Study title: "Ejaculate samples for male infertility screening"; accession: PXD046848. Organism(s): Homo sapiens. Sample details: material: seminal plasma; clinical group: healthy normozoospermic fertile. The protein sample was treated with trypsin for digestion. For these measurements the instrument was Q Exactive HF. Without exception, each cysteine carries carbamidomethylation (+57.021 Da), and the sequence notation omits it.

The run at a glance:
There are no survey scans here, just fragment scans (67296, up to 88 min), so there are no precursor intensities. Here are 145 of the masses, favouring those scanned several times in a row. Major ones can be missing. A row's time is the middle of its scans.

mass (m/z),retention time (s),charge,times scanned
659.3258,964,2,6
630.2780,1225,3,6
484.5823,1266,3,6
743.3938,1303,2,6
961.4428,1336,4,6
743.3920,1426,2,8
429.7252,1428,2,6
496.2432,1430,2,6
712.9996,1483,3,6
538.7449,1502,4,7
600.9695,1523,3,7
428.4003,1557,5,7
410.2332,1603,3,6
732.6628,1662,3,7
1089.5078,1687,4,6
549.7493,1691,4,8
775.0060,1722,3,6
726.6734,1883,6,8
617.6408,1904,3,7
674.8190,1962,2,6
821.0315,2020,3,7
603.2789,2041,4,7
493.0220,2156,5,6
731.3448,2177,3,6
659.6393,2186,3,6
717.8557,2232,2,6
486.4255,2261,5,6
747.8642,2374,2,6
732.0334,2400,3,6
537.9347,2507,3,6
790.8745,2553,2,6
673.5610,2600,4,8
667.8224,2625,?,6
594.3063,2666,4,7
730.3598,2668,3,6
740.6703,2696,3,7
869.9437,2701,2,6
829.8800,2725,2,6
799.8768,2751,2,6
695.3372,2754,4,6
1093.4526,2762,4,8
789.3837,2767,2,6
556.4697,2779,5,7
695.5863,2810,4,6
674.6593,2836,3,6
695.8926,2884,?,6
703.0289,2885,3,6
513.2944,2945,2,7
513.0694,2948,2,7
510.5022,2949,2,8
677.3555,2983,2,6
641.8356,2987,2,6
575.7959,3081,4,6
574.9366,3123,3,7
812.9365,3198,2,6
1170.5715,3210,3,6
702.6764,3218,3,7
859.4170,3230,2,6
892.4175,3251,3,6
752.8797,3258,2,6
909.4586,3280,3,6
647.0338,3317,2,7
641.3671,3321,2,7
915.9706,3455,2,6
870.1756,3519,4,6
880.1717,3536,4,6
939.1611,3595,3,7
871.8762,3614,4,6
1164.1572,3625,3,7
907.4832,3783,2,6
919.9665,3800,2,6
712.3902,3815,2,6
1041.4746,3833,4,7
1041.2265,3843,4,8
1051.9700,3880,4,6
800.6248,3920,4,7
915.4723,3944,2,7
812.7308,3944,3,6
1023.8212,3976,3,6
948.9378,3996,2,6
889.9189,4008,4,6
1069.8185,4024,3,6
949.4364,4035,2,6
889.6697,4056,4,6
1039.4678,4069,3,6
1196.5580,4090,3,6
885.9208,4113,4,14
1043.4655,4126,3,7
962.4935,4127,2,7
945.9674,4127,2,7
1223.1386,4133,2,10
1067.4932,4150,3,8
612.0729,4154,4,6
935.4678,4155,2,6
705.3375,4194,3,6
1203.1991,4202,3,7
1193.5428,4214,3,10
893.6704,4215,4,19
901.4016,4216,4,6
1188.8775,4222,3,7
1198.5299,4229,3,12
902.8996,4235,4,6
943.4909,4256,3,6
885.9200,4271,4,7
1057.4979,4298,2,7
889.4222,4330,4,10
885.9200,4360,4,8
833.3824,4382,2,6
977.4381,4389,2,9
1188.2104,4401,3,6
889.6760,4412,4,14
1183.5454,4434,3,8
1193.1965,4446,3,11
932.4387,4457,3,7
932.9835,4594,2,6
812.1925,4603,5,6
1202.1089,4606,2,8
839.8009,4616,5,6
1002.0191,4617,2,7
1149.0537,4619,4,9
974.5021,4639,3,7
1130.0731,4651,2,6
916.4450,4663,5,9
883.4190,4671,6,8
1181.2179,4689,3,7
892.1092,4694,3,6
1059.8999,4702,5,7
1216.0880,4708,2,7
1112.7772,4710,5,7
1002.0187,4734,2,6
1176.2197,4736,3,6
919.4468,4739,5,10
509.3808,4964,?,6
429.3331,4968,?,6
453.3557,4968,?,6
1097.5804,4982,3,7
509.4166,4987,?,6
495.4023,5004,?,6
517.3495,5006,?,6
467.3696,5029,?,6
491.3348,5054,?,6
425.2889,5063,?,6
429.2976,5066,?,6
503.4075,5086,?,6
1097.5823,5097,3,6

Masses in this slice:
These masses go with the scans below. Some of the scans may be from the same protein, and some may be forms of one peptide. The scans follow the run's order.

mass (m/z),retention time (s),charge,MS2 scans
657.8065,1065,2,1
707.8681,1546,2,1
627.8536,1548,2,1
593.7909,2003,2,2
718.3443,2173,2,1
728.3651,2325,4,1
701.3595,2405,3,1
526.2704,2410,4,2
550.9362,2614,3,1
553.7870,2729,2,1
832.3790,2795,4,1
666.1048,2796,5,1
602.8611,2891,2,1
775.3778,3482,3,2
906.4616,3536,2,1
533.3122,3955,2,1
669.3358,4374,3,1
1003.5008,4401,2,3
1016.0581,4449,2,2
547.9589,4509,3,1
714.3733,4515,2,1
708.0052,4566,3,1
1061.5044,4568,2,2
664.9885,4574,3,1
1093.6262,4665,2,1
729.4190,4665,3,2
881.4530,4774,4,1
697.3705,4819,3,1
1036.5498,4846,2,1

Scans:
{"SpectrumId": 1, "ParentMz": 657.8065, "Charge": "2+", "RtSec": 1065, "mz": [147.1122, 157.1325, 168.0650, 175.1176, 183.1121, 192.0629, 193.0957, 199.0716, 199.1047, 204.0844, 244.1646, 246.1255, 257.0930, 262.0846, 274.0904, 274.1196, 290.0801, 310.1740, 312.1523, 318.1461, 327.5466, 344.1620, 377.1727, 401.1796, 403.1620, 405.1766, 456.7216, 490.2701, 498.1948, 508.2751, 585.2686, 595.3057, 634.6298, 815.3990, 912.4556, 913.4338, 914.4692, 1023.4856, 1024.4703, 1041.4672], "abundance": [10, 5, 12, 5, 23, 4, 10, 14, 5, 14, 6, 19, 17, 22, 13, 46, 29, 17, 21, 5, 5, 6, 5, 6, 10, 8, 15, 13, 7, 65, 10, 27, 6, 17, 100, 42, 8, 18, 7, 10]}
Marked peaks:
ion	m/z
y1+	147.11
y2+	310.17
y4+	508.28
y5+	595.31
y7+	815.40
y8++	456.72
b2+	274.12
b3+	403.16
y4-H2O+	490.27
y9-H2O+	1023.49
y9-NH3+	1024.47
a2+	246.13
internal PT	199.10
internal CE-CO	262.08
internal CE	290.08
internal PGY	318.15
internal PGYS	405.18
Top hit: ICEPGYSPTYK
Assignment confidence: 99%

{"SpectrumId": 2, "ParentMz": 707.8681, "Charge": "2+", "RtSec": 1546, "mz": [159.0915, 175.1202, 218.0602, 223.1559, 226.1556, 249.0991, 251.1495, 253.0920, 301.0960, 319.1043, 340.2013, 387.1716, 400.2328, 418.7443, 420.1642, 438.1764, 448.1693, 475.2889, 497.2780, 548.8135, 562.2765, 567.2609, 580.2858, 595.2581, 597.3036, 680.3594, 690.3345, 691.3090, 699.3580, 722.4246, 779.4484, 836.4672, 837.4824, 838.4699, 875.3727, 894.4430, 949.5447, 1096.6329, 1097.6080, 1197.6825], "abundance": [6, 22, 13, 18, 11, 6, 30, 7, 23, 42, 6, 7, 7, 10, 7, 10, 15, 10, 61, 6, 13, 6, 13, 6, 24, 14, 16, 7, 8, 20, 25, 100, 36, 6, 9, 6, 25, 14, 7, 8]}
Marked peaks:
ion	m/z
y1+	175.12
y3+	400.23
y4+	497.28
y6+	722.42
y7+	779.45
y8+	836.47
y8++	418.74
y9+	949.54
y9++	475.29
y10+	1096.63
y10++	548.81
y11+	1197.68
b2+	218.06
b3+	319.10
b3-H2O+	301.10
b4-H2O+	448.17
parent-NH3++	699.36
internal PK	226.16
Top hit: CGTFLGGPKPPQR
Assignment confidence: 99%

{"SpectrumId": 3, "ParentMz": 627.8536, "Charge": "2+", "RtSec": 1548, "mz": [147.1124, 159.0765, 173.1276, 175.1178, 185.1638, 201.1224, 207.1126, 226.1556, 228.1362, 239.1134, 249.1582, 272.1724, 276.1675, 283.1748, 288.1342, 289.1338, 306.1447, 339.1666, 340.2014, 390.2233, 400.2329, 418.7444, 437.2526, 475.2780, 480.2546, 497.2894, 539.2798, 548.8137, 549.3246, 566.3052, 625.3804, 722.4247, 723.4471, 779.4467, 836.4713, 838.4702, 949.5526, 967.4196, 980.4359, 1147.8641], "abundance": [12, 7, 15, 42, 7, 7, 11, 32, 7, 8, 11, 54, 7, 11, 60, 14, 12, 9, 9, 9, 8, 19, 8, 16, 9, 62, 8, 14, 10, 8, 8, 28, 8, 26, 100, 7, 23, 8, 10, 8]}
Against scan 2, the neutral mass is about 160.03 Da lighter. Shared peaks include that scan's y4+, y6+, y7+, y8+, y8++, y9+, y9++ and y10++. Moved by the same mass: scan 2's b3+ to 159.08 (b2+ here).
Marked peaks:
ion	m/z
y1+	175.12
y3+	400.23
y4+	497.29
y5+	625.38
y6+	722.42
y7+	779.45
y7++	390.22
y8+	836.47
y8++	418.74
y9+	949.55
y9++	475.28
y10++	548.81
b2+	159.08
b3+	306.14
y4-NH3+	480.25
b3-H2O+	288.13
internal PK	226.16
internal GPK	283.17
Top hit: GTFLGGPKPPQR
Assignment confidence: 99%

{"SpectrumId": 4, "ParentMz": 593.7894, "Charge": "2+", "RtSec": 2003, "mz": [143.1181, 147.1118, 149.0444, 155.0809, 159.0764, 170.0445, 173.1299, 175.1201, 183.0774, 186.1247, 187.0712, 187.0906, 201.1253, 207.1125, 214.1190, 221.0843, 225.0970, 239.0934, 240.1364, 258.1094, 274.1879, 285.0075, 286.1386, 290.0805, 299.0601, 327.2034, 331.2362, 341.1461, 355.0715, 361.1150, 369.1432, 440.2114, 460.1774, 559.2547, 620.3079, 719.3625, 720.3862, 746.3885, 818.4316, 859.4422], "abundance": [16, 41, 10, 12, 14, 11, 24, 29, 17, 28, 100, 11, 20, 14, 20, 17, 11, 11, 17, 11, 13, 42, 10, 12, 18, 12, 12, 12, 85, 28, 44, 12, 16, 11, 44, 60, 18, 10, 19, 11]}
Marked peaks:
ion	m/z
y1+	147.11
y3+	331.24
y5+	620.31
y6+	719.36
y7+	818.43
b2+	183.08
b4+	369.14
a2+	155.08
a4+	341.15
internal AGE	258.11
internal GEV	286.14
internal CEA	361.12
Top hit: [Gln->pyro-Glu]-QAGEVVCEAIK
Assignment confidence: 90%

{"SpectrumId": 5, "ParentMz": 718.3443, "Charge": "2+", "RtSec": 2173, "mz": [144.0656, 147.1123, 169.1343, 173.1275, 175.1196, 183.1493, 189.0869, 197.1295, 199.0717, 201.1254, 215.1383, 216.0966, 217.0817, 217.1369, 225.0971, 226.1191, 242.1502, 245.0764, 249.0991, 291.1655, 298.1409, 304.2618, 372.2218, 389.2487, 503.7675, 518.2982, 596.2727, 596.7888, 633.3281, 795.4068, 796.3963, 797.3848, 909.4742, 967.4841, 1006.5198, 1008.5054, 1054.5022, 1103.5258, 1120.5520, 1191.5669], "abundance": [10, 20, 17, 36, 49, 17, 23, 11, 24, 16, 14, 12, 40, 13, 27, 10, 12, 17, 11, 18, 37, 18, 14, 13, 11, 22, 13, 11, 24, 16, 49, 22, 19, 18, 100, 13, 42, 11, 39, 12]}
Marked peaks:
ion	m/z
y1+	175.12
y6+	795.41
y8+	967.48
y9+	1054.50
y10+	1191.57
y10++	596.27
a2+	217.14
Top hit: LMHSGDLCLSFR
Assignment confidence: 90%

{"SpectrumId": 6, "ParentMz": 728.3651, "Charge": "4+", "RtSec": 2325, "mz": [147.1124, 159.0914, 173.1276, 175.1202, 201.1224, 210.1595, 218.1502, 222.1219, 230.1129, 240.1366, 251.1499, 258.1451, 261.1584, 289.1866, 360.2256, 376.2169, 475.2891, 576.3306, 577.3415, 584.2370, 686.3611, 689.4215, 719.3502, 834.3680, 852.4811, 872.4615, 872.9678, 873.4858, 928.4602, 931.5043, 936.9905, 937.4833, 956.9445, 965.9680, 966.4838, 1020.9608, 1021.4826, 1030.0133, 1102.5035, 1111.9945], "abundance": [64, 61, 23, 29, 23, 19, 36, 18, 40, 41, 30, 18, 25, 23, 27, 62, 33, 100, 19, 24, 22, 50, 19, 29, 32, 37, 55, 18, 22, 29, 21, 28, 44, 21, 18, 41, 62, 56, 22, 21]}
Marked peaks:
ion	m/z
y1+	147.11
y2+	218.15
y3+	289.19
y4+	376.22
y5+	475.29
y6+	576.33
y7+	689.42
y8+	852.48
y17++	872.46
y18++	936.99
b2+	258.15
b17++	965.97
y2-NH3+	201.12
b2-H2O+	240.14
b5-H2O+	584.24
b7-H2O+	834.37
b17-H2O++	956.94
b18-H2O++	1020.96
b18-NH3++	1021.48
b19-H2O++	1102.50
internal SAA	230.11
internal LH	251.15
imm W	159.09
y17++ 13C	872.97
Top hit: EKDNDLHWEPIRDPAGGQYLTVSAAK
Assignment confidence: 90%

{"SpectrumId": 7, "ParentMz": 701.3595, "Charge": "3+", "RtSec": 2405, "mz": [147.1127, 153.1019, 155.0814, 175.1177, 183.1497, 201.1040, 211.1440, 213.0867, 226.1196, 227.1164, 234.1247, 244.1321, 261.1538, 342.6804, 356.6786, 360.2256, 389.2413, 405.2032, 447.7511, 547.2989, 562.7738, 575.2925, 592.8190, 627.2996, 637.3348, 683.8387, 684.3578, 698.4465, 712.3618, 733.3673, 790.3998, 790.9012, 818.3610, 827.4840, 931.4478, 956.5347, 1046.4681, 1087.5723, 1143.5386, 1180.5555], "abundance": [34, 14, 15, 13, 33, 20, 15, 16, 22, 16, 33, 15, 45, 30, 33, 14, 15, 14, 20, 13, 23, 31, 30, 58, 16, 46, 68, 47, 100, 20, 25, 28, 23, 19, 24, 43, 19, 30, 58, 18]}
Marked peaks:
ion	m/z
y1+	147.11
y2+	261.15
y3+	360.23
y5+	637.33
b5+	575.29
b6+	712.36
b6++	356.68
b7++	405.20
b10++	562.77
b11++	627.30
b12++	683.84
b13++	733.37
b14++	790.40
y2-NH3+	244.13
b2-NH3+	227.12
a5+	547.30
a6+	684.36
internal PL-CO	183.15
internal PL	211.14
b14++ 13C	790.90
Top hit: SRPSFHPLSDELVNYVNK
Assignment confidence: 99%

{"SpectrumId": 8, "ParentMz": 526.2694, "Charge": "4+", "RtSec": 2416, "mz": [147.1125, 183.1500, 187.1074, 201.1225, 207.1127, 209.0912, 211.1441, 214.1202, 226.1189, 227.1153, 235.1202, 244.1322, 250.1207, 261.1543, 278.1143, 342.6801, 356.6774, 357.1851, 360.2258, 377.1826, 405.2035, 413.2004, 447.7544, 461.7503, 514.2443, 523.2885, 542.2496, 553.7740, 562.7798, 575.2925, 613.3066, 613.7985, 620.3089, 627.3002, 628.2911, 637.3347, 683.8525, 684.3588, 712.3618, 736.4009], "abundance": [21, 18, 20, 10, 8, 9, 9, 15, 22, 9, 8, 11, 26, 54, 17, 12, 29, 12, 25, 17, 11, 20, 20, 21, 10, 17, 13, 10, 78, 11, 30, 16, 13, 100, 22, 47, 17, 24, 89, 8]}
Same neutral mass as scan 7, in a different charge state and at about the same time. The peaks in common include that scan's b7++, b10++, b11++, b12++, y1+, y2+, y3+ and y5+.
Marked peaks:
ion	m/z
y1+	147.11
y2+	261.15
y3+	360.23
y4+	523.29
y5+	637.33
y6+	736.40
y16+++	620.31
b5+	575.29
b6+	712.36
b6++	356.68
b7++	405.20
b8++	461.75
b10++	562.78
b11++	627.30
b12++	683.85
y2-NH3+	244.13
b2-NH3+	227.12
b10-H2O++	553.77
a6+	684.36
internal PL-CO	183.15
internal LS	201.12
internal PL	211.14
internal VN	214.12
internal HP	235.12
internal NY-CO	250.12
internal NY	278.11
internal VNY	377.18
internal PLSDE	542.25
Top hit: SRPSFHPLSDELVNYVNK
Assignment confidence: 90%

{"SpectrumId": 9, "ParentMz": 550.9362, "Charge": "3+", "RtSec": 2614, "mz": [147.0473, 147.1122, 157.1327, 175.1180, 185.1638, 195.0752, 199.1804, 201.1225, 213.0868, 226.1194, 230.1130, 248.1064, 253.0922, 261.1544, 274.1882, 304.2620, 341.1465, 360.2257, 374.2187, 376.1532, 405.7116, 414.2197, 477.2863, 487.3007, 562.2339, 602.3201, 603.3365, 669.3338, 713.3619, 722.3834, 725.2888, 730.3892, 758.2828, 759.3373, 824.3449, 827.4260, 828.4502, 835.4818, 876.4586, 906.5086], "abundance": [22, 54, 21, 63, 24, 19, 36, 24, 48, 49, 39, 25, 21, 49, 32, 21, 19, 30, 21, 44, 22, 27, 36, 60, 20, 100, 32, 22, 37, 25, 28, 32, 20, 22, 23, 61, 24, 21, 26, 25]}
Marked peaks:
ion	m/z
y1+	175.12
y3+	374.22
y4+	487.30
y5+	602.32
y6+	730.39
y7+	827.43
y7++	414.22
b6+	824.34
y6-NH3+	713.36
y7-NH3++	405.71
internal PQD	341.15
internal PDYWY	725.29
Top hit: VPDYWYPQDLQAR
Assignment confidence: 99%

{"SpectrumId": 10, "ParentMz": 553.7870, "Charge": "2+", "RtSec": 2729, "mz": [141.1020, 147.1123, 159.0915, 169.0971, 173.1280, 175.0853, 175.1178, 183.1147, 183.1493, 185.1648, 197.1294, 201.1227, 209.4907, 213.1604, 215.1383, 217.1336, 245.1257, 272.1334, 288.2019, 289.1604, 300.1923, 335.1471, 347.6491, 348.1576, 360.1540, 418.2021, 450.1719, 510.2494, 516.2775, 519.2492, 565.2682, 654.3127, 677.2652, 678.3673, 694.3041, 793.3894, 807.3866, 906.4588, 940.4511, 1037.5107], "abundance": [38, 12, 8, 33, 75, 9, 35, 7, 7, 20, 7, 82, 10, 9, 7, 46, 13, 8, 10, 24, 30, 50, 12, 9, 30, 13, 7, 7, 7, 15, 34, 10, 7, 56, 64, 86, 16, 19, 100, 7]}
Marked peaks:
ion	m/z
y1+	175.12
y2+	335.15
y3+	450.17
y5+	694.30
y5++	347.65
y6+	807.39
y7+	906.46
b2+	201.12
b3+	300.19
y5-NH3+	677.27
b2-H2O+	183.11
a2+	173.13
internal PFD	360.15
Top hit: SIVLPFDCR
Assignment confidence: 99%

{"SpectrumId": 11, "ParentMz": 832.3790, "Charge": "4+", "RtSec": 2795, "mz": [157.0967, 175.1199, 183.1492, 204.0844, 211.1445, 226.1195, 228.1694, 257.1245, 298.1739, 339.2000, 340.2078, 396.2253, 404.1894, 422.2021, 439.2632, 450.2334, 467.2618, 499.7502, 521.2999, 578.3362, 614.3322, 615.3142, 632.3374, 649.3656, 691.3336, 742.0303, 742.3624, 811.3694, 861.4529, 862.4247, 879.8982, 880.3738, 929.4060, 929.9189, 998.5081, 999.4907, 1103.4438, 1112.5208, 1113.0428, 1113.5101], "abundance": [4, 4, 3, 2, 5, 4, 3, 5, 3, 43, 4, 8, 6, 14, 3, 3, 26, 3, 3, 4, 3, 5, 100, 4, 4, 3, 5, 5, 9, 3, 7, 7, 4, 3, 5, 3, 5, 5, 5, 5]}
Marked peaks:
ion	m/z
y1+	175.12
y5+	691.33
y7+	861.45
y8+	998.51
y8++	499.75
y9+	1113.51
y13++	811.37
y14++	879.90
y15++	929.41
y19++	1112.52
y19+++	742.03
b2+	157.10
b11+	1103.44
b3-H2O+	226.12
y19+++ 13C	742.36
Top hit: GVSADDEAKDDPGVLVHSCNFDHGLCGWIR
Assignment confidence: 90%

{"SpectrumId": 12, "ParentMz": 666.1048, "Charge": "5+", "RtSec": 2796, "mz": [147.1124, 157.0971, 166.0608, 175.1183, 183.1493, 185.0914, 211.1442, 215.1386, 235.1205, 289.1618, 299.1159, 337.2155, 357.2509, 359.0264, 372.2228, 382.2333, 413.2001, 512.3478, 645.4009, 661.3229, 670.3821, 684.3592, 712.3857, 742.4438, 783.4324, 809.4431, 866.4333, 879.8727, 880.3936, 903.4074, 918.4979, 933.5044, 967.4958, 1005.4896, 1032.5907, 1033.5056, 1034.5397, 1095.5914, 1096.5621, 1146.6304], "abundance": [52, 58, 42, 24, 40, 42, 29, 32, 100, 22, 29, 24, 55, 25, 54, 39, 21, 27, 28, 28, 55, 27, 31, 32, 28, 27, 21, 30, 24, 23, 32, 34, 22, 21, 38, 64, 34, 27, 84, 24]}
Marked peaks:
ion	m/z
y1+	175.12
y14++	879.87
b2+	157.10
Top hit: GVSADDEAKDDPGVLVHSCNFDHGLCGWIR
Assignment confidence: 60%
Not ruled out: something unlisted, probability 40%
Probable co-eluting peptide: SPIDTFPTDPIK/2 at m/z 665.85, with y1+ 147.11, b2+ 185.09, y3+ 357.25, b4+ 413.20, b6+ 661.32, y8+ 918.50

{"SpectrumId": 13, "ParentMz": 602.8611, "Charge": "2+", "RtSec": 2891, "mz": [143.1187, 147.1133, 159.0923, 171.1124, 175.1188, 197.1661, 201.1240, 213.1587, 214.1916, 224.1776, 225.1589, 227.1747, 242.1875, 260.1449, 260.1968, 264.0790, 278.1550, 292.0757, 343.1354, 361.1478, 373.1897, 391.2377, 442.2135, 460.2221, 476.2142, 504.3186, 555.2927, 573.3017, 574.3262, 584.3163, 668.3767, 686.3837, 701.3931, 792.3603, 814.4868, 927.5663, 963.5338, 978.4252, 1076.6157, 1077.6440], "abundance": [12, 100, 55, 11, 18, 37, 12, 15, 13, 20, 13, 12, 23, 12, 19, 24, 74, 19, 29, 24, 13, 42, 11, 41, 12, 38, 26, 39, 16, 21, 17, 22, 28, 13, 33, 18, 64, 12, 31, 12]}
Marked peaks:
ion	m/z
y1+	147.11
y2+	278.16
y3+	391.24
y4+	504.32
y8+	963.53
y9+	1076.62
b2+	242.19
b6+	701.39
b7+	814.49
b8+	927.57
y2-H2O+	260.14
b2-H2O+	224.18
b2-NH3+	225.16
b5-H2O+	584.32
a2+	214.19
internal LS	201.12
internal VL	213.16
internal LL	227.17
internal SSW	361.15
internal SWV	373.19
internal SSWV	460.22
imm W	159.09
Top hit: KLSSWVLLMK
Assignment confidence: 99%

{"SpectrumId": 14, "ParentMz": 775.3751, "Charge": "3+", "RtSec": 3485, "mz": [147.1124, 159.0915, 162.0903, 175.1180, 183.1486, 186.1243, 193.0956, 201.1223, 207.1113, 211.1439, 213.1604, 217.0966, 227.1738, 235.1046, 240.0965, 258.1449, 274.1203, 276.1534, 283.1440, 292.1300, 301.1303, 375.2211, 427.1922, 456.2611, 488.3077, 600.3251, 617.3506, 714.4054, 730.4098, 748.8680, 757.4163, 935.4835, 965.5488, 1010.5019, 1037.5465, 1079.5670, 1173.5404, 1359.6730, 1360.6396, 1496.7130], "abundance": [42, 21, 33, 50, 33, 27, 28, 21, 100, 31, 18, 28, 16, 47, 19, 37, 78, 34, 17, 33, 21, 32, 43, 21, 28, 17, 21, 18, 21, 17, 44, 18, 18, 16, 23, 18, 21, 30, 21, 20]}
Marked peaks:
ion	m/z
y1+	147.11
y2+	276.15
y3+	375.22
y4+	488.31
y5+	617.35
y8+	1010.50
y11+	1359.67
y12+	1496.71
y12++	748.87
y15++	935.48
b2+	235.10
b3+	292.13
y2-H2O+	258.14
y5-NH3+	600.33
b2-H2O+	217.10
b3-H2O+	274.12
a2+	207.11
internal PL-CO	183.15
internal PL	211.14
internal LV	213.16
internal YH	301.13
Top hit: FSGYPLYHSVYETYELVEK
Assignment confidence: 99%

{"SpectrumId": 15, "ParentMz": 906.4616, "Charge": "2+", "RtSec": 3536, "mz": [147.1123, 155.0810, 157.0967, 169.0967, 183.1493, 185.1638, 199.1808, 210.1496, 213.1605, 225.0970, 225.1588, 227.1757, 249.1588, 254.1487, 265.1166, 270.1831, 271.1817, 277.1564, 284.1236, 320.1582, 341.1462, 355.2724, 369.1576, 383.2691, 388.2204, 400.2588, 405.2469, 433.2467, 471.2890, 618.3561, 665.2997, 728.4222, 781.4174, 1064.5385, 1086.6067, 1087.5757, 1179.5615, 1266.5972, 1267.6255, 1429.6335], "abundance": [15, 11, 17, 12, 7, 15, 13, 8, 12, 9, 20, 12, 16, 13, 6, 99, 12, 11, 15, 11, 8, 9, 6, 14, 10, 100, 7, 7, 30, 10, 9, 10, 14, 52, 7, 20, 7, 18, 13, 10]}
Marked peaks:
ion	m/z
y1+	147.11
y4+	400.26
y5+	471.29
y6+	618.36
y7+	781.42
y10+	1064.54
y11+	1179.56
y12+	1266.60
b2+	157.10
b3+	270.18
b4+	383.27
a4+	355.27
internal PG	155.08
internal PA	169.10
internal VI-CO	185.16
internal IL-CO	199.18
internal VI	213.16
internal IL	227.18
internal LY-CO	249.16
internal PGV	254.15
internal LY	277.16
internal DPA	284.12
Top hit: GVILYSDPADYFAPGVK
Assignment confidence: 99%

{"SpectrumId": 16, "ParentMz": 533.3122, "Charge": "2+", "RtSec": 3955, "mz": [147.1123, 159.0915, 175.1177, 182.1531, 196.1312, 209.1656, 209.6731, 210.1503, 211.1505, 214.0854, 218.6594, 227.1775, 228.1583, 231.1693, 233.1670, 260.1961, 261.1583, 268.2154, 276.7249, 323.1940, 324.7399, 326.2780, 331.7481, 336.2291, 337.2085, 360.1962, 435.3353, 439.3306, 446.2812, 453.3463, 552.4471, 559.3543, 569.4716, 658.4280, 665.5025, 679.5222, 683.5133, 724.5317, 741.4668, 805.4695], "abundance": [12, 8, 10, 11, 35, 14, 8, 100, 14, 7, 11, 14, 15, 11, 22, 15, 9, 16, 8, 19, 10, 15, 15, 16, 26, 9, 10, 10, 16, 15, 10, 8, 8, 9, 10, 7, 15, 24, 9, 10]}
Marked peaks:
ion	m/z
y1+	147.11
y2+	260.20
y3+	446.28
y4+	559.35
y5+	658.43
y6+	805.47
b2+	261.16
y6-CH4SO+	741.47
a2+	233.17
imm W	159.09
Top hit: LFM[Oxidation]VLWLK
Assignment confidence: 99%

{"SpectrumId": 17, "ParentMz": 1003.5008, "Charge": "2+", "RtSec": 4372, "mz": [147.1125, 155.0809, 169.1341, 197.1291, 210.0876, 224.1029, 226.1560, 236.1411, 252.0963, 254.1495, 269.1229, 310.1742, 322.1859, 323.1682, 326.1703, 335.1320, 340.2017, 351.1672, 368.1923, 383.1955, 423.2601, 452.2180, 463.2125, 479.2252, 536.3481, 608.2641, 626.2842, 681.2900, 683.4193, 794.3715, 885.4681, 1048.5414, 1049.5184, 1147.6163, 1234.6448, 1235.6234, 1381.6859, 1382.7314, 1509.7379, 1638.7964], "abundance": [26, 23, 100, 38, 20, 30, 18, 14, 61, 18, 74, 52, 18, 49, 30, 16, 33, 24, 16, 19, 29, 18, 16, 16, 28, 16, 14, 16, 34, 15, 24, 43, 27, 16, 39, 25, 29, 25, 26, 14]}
Marked peaks:
ion	m/z
y1+	147.11
y2+	310.17
y3+	423.26
y4+	536.35
y5+	683.42
y7+	885.47
y8+	1048.54
y9+	1147.62
y10+	1234.64
y11+	1381.69
y13+	1509.74
y14+	1638.80
b3+	269.12
b4+	368.19
b3-NH3+	252.10
b4-NH3+	351.17
b5-H2O+	479.23
b7-NH3+	608.26
internal GP	155.08
internal PV-CO	169.13
internal PV	197.13
internal GPV	254.15
internal PVE	326.17
Top hit: NGPVEGAFSVYSDFLLYK
Assignment confidence: 99%

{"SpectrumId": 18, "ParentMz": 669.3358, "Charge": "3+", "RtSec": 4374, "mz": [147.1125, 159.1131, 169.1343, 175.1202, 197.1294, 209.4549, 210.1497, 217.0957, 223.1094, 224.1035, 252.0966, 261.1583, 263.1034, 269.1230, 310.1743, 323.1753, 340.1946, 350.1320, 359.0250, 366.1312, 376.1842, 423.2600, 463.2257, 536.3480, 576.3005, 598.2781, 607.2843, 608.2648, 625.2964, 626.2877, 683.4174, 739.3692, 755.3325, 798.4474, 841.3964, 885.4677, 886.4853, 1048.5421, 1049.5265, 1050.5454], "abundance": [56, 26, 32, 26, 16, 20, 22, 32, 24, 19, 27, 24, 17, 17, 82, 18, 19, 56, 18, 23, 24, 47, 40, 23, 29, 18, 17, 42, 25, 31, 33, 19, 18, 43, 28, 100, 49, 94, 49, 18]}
Same neutral mass as scan 17, in a different charge state and at about the same time. Shared peaks include scan 17's b3+, y1+, y2+, y3+, y4+, y5+, y7+ and y8+.
Marked peaks:
ion	m/z
y1+	147.11
y2+	310.17
y3+	423.26
y4+	536.35
y5+	683.42
y6+	798.45
y7+	885.47
y8+	1048.54
b3+	269.12
b7+	625.30
b3-NH3+	252.10
b7-H2O+	607.28
b7-NH3+	608.26
b8-NH3+	755.33
b9-H2O+	841.40
internal PV-CO	169.13
internal PV	197.13
internal FL	261.16
internal DF	263.10
internal YSD	366.13
internal DFL	376.18
Top hit: NGPVEGAFSVYSDFLLYK
Assignment confidence: 99%

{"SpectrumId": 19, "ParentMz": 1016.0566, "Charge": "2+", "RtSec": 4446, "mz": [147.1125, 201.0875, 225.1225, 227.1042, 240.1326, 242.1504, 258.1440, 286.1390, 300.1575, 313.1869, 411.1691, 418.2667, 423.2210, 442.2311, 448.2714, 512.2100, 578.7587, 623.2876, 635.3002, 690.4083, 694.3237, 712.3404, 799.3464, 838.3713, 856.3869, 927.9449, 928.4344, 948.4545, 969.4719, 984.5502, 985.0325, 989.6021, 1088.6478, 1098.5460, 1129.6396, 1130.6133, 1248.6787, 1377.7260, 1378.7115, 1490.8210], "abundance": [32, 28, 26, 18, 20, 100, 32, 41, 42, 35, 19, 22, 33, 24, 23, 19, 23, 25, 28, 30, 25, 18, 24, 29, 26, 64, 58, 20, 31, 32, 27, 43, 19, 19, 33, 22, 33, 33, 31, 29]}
Marked peaks:
ion	m/z
y1+	147.11
y4+	448.27
y6+	690.41
y9+	989.60
y10+	1088.65
y11+	1248.68
y12+	1377.73
y13+	1490.82
b2+	242.15
b3+	313.19
b4+	442.23
b2-NH3+	225.12
internal AEV	300.16
Top hit: LQAEVLECVSLVELTSLK
Assignment confidence: 99%

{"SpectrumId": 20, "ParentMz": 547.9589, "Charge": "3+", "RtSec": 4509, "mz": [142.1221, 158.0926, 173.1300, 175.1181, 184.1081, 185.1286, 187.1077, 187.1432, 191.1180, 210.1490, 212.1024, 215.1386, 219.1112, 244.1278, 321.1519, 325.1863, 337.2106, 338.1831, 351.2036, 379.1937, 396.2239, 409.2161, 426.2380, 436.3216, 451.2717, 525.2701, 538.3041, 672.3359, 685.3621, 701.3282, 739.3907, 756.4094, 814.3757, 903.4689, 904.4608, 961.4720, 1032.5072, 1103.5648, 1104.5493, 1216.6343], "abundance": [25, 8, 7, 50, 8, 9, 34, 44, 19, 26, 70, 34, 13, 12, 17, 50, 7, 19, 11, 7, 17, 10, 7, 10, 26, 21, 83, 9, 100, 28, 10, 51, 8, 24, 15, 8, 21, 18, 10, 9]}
Marked peaks:
ion	m/z
y1+	175.12
y2+	338.18
y3+	451.27
y4+	538.30
y5+	685.36
y6+	756.41
y7+	903.47
y8+	1032.51
y9+	1103.56
y10+	1216.63
b2+	215.14
b4+	426.24
b7+	739.39
y1-NH3+	158.09
y2-NH3+	321.15
b4-NH3+	409.22
a2+	187.14
internal PN-CO	184.11
internal LA	185.13
internal FA-CO	191.12
internal PN	212.10
internal FA	219.11
internal PNL	325.19
internal PNLA	396.22
internal PNLAE	525.27
internal PNLAEF	672.34
Top hit: ITPNLAEFAFSLYR
Assignment confidence: 99%

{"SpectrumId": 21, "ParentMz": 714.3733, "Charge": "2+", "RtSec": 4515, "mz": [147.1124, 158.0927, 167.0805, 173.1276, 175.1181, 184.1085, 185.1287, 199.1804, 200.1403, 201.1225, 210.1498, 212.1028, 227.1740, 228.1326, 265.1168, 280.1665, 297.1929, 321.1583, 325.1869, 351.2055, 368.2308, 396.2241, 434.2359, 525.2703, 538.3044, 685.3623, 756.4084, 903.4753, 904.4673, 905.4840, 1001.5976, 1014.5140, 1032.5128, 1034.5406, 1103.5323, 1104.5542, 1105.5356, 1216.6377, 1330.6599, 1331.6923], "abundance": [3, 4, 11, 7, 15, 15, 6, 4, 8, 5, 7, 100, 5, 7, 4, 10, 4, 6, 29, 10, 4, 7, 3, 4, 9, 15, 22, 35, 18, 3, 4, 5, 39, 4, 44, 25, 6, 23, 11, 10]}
Against scan 20, this peptide measures about 214.12 Da lighter. Shared peaks include that scan's y1+, y4+, y5+, y6+, y7+, y8+ and y10+. Shifted by that mass: that scan's b7+ to 525.27 (b5+ here).
Marked peaks:
ion	m/z
y1+	175.12
y4+	538.30
y5+	685.36
y6+	756.41
y7+	903.48
y8+	1032.51
y9+	1103.53
y10+	1216.64
y11+	1330.66
b2+	212.10
b3+	325.19
b4+	396.22
b5+	525.27
y1-NH3+	158.09
y2-NH3+	321.16
y3-NH3+	434.24
y8-H2O+	1014.51
a2+	184.11
a3+	297.19
a4+	368.23
internal SL-CO	173.13
internal LA	185.13
internal NL-CO	200.14
internal SL	201.12
internal NL	228.13
Top hit: PNLAEFAFSLYR
Assignment confidence: 99%

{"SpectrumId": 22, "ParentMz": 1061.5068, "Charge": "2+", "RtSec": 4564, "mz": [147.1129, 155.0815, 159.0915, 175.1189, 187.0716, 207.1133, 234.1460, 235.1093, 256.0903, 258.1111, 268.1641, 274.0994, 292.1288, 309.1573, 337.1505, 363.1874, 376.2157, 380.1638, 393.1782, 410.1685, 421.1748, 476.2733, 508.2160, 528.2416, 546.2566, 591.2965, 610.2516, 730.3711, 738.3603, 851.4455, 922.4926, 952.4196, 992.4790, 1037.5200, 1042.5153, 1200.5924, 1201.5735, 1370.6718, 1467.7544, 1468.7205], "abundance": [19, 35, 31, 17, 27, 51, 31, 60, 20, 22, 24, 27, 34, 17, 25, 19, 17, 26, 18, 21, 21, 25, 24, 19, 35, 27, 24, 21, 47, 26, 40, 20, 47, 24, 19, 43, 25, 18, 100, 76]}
Marked peaks:
ion	m/z
y1+	147.11
y2+	234.15
y3+	363.19
y4+	476.27
y5+	591.30
y6+	738.36
y7+	851.45
y8+	922.49
y9+	1037.52
y10+	1200.59
y12+	1370.67
y13+	1467.75
b2+	235.11
b3+	292.13
b4+	421.17
a2+	207.11
a4+	393.18
internal PG	155.08
internal GE	187.07
internal AGE	258.11
internal PGI	268.16
internal PGIYD	546.26
Top hit: YAGESFPGIYDALFDIESK
Assignment confidence: 99%

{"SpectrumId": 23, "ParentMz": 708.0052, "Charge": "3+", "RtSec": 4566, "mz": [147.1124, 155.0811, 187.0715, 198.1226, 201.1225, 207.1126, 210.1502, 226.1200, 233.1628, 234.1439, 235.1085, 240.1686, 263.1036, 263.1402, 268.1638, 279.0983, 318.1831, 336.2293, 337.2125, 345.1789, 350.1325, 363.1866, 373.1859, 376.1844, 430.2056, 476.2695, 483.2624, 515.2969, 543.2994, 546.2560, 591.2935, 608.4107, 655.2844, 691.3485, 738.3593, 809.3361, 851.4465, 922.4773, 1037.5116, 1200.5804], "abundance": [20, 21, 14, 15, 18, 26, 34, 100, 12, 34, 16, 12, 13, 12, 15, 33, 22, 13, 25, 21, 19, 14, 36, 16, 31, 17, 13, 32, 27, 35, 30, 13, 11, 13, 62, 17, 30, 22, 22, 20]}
The same neutral mass as scan 22, at another charge and at about the same time. Recurring here: that scan's y3+, y4+, y5+, y6+, y7+, y8+, y9+ and y10+.
Marked peaks:
ion	m/z
y1+	147.11
y2+	234.14
y3+	363.19
y4+	476.27
y5+	591.29
y6+	738.36
y7+	851.45
y8+	922.48
y9+	1037.51
y10+	1200.58
b2+	235.11
b6+	655.28
b8+	809.34
y3-H2O+	345.18
a2+	207.11
internal PGI	268.16
internal YDA	350.13
internal LFD	376.18
internal PGIYD	546.26
Top hit: YAGESFPGIYDALFDIESK
Assignment confidence: 99%

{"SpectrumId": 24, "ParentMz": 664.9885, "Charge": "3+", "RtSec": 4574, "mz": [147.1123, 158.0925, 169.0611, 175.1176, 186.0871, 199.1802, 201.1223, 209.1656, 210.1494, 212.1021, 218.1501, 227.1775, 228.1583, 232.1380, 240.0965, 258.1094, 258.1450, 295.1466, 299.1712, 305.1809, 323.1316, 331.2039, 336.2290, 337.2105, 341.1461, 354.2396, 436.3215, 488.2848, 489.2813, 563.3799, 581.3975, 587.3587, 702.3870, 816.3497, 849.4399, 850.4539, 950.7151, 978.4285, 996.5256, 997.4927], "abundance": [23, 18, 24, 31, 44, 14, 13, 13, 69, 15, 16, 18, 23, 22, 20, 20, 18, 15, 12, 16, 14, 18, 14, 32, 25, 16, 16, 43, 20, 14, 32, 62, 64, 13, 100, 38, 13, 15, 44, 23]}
Marked peaks: no ion series assigned
Top hit: no peptide assigned

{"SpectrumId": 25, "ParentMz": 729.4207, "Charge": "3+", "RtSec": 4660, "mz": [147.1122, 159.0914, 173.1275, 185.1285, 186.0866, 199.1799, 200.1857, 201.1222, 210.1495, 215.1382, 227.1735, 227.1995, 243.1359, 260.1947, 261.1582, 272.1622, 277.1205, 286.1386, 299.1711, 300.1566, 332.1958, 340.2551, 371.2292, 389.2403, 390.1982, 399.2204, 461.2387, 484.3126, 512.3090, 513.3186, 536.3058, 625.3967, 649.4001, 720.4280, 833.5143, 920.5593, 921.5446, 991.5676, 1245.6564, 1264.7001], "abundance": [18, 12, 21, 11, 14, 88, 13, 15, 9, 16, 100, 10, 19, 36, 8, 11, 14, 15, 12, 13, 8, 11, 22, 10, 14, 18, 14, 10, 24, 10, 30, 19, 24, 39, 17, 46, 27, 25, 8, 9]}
Marked peaks:
ion	m/z
y1+	147.11
y2+	260.19
y3+	389.24
y4+	536.31
y5+	649.40
y6+	720.43
y7+	833.51
y8+	920.56
y9+	991.57
b2+	227.17
b3+	340.26
b6+	625.40
y3-H2O+	371.23
a2+	199.18
internal SI-CO	173.13
internal IA	185.13
internal GQ	186.09
internal SI	201.12
internal LF	261.16
internal ASI	272.16
internal EGV	286.14
internal LGQ	299.17
internal IEG	300.16
internal ALF	332.20
internal LFE	390.20
internal IEGV	399.22
internal ALFE	461.24
a2+ 13C	200.19
Top hit: ILIEGVLGQGNTASIALFEIK
Assignment confidence: 99%

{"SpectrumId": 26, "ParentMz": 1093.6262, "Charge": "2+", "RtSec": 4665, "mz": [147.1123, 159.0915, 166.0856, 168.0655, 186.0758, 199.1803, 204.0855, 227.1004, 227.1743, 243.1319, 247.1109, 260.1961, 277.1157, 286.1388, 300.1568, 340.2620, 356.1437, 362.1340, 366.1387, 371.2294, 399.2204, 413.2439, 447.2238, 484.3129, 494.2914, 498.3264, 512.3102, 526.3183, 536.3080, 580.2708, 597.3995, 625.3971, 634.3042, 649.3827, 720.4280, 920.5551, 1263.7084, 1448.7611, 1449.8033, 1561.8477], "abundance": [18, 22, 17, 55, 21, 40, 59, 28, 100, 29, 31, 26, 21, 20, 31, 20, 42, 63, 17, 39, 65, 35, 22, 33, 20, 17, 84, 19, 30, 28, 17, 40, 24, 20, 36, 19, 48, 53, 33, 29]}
Same neutral mass as scan 25, in a different charge state and at about the same time. The peaks in common include that scan's b2+, b3+, b6+, y1+, y2+, y4+, y6+ and y8+.
Marked peaks:
ion	m/z
y1+	147.11
y2+	260.20
y4+	536.31
y5+	649.38
y6+	720.43
y8+	920.56
y12+	1263.71
y14+	1448.76
y15+	1561.85
b2+	227.17
b3+	340.26
b5+	526.32
b6+	625.40
y3-H2O+	371.23
b15-NH3+	1449.80
a2+	199.18
a5+	498.33
a6+	597.40
internal IE	243.13
internal FE	277.12
internal EGV	286.14
internal IEG	300.16
internal IEGV	399.22
Top hit: ILIEGVLGQGNTASIALFEIK
Assignment confidence: 99%

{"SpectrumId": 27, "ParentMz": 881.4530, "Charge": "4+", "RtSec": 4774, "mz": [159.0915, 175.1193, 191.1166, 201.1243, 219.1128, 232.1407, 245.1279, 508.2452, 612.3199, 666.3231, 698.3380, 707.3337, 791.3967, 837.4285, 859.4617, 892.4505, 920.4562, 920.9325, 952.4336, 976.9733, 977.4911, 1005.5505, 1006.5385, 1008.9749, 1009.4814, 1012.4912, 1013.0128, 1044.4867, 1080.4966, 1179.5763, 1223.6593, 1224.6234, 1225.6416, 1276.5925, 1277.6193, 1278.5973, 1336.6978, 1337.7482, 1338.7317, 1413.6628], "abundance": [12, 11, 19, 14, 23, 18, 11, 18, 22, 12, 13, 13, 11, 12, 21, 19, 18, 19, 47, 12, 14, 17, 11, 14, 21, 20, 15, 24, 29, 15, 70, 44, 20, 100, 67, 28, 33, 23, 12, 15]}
Marked peaks:
ion	m/z
y1+	175.12
y2+	232.14
y4+	508.25
y8+	952.43
y10+	1080.50
y11+	1179.58
y12+	1276.59
y13+	1413.66
y13++	707.33
y18++	1008.97
y19++	1044.49
b2+	219.11
b12+	1223.66
b12++	612.32
y13-H2O++	698.34
a2+	191.12
internal IS	201.12
y18++ 13C	1009.48
Top hit: AFLTGPHISLADLVAITELM[Oxidation]HPVGAGCQVFEGR
Assignment confidence: 90%

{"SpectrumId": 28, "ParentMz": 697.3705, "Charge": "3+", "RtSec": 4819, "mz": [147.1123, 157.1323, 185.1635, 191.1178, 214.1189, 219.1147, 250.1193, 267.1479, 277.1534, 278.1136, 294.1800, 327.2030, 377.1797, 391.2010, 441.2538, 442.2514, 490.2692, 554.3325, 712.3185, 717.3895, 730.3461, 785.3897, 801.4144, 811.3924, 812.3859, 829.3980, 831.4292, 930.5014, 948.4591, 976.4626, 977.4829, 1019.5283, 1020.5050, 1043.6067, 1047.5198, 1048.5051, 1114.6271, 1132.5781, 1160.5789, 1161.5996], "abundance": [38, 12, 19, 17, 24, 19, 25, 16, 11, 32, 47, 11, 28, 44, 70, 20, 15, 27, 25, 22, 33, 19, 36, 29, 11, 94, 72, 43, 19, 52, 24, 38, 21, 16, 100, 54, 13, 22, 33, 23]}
Marked peaks:
ion	m/z
y1+	147.11
y2+	294.18
y3+	441.25
y4+	554.33
y5+	717.39
y6+	831.43
y7+	930.50
y8+	1043.61
y9+	1114.63
b6+	730.35
b7+	829.40
b8+	976.46
b9+	1047.52
b10+	1160.58
y2-NH3+	277.15
b6-H2O+	712.32
b7-H2O+	811.39
b7-NH3+	812.39
internal VN	214.12
internal NY-CO	250.12
internal NY	278.11
internal LVN	327.20
internal VNY	377.18
Top hit: ELDRDTVFALVNYIFFK
Assignment confidence: 99%

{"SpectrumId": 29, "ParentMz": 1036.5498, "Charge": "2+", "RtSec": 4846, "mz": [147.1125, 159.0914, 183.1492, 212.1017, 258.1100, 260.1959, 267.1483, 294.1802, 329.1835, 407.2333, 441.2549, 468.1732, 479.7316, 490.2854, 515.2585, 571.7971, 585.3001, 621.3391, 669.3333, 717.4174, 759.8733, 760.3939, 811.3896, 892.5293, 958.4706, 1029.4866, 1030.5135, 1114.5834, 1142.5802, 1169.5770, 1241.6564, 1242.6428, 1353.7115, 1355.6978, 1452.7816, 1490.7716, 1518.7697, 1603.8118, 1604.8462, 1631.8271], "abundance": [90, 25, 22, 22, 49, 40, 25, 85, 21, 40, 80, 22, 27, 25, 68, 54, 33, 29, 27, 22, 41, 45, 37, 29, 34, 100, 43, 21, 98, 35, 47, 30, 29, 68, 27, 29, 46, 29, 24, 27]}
Marked peaks:
ion	m/z
y1+	147.11
y2+	294.18
y3+	441.25
b7+	811.39
b8+	958.47
b8++	479.73
b9+	1029.49
b9++	515.26
b10+	1142.58
b10++	571.80
b11+	1241.66
b11++	621.34
b12+	1355.70
b13+	1518.77
b13++	759.87
b14+	1631.83
b12-H2O++	669.33
a10+	1114.58
a13+	1490.77
Top hit: ELDRDT[Dehydrated]VFALVNYIFFK
Assignment confidence: 25%
Not ruled out: ELDRD[Dehydrated]TVFALVNYIFFK, probability 20%; ELD[Dehydrated]RDTVFALVNYIFFK, probability 20%; E[Dehydrated]LDRDTVFALVNYIFFK, probability 20%

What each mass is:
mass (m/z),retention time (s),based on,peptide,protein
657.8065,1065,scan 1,ICEPGYSPTYK,CTSB
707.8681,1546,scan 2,CGTFLGGPKPPQR,CTSB
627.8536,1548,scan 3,GTFLGGPKPPQR,CTSB
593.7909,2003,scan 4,[Gln->pyro-Glu]-QAGEVVCEAIK,IMPA1
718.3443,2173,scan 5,LMHSGDLCLSFR,NPNT
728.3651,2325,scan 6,EKDNDLHWEPIRDPAGGQYLTVSAAK,NPNT
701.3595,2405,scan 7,SRPSFHPLSDELVNYVNK,CTSB
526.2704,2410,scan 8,SRPSFHPLSDELVNYVNK,CTSB
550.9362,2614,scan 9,VPDYWYPQDLQAR,GSTT1
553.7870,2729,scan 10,SIVLPFDCR,FOLH1 (or a close relative)
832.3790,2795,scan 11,GVSADDEAKDDPGVLVHSCNFDHGLCGWIR,NPNT
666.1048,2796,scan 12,GVSADDEAKDDPGVLVHSCNFDHGLCGWIR (uncertain),"NPNT, if the peptide is right"
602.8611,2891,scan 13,KLSSWVLLMK,SERPINA1
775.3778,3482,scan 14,FSGYPLYHSVYETYELVEK,FOLH1 (or a close relative)
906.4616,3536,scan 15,GVILYSDPADYFAPGVK,FOLH1
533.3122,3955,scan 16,LFM[Oxidation]VLWLK,CLIC1
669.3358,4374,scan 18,NGPVEGAFSVYSDFLLYK,CTSB
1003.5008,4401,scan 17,NGPVEGAFSVYSDFLLYK,CTSB
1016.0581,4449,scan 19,LQAEVLECVSLVELTSLK,APRT
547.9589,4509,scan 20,ITPNLAEFAFSLYR,SERPINA1
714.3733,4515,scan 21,PNLAEFAFSLYR,SERPINA1
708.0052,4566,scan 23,YAGESFPGIYDALFDIESK,FOLH1 (or a close relative)
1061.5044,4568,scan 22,YAGESFPGIYDALFDIESK,FOLH1 (or a close relative)
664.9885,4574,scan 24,unassigned,-
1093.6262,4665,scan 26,ILIEGVLGQGNTASIALFEIK,MAMDC2
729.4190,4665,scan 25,ILIEGVLGQGNTASIALFEIK,MAMDC2
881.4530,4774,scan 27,AFLTGPHISLADLVAITELM[Oxidation]HPVGAGCQVFEGR,GSTT1
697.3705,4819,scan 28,ELDRDTVFALVNYIFFK,SERPINA1
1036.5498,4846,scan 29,ELDRDT[Dehydrated]VFALVNYIFFK (site uncertain),SERPINA1

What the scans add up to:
- Scans 1, 2, 3, 7, 8, 17 and 18: 5 peptides of Cathepsin B (CTSB, P07858). These scans cover residues 19-36, 59-71, 210-220 and 246-263 of its 339 residues.
- Scans 5, 6 and 11: 3 peptides of Nephronectin (NPNT, Q6UXI9). These scans cover residues 404-459 and 475-486 of its 565 residues. Scan 12 may belong here too.
- Scans 9 and 27: 2 peptides of Glutathione S-transferase theta-1 (GSTT1, P30711). These scans cover residues 80-92 and 156-188 of its 240 residues.
- Scans 10, 14, 15, 22 and 23: 4 peptides of Glutamate carboxypeptidase 2 (FOLH1, Q04609). These scans cover residues 224-240, 546-564, 590-598 and 700-718 of its 750 residues. 3 of the peptides could also come from a close relative.
- Scans 13, 20, 21, 28 and 29: 4 peptides of Alpha-1-antitrypsin (SERPINA1, P01009). These scans cover residues 50-63, 199-215 and 258-267 of its 418 residues.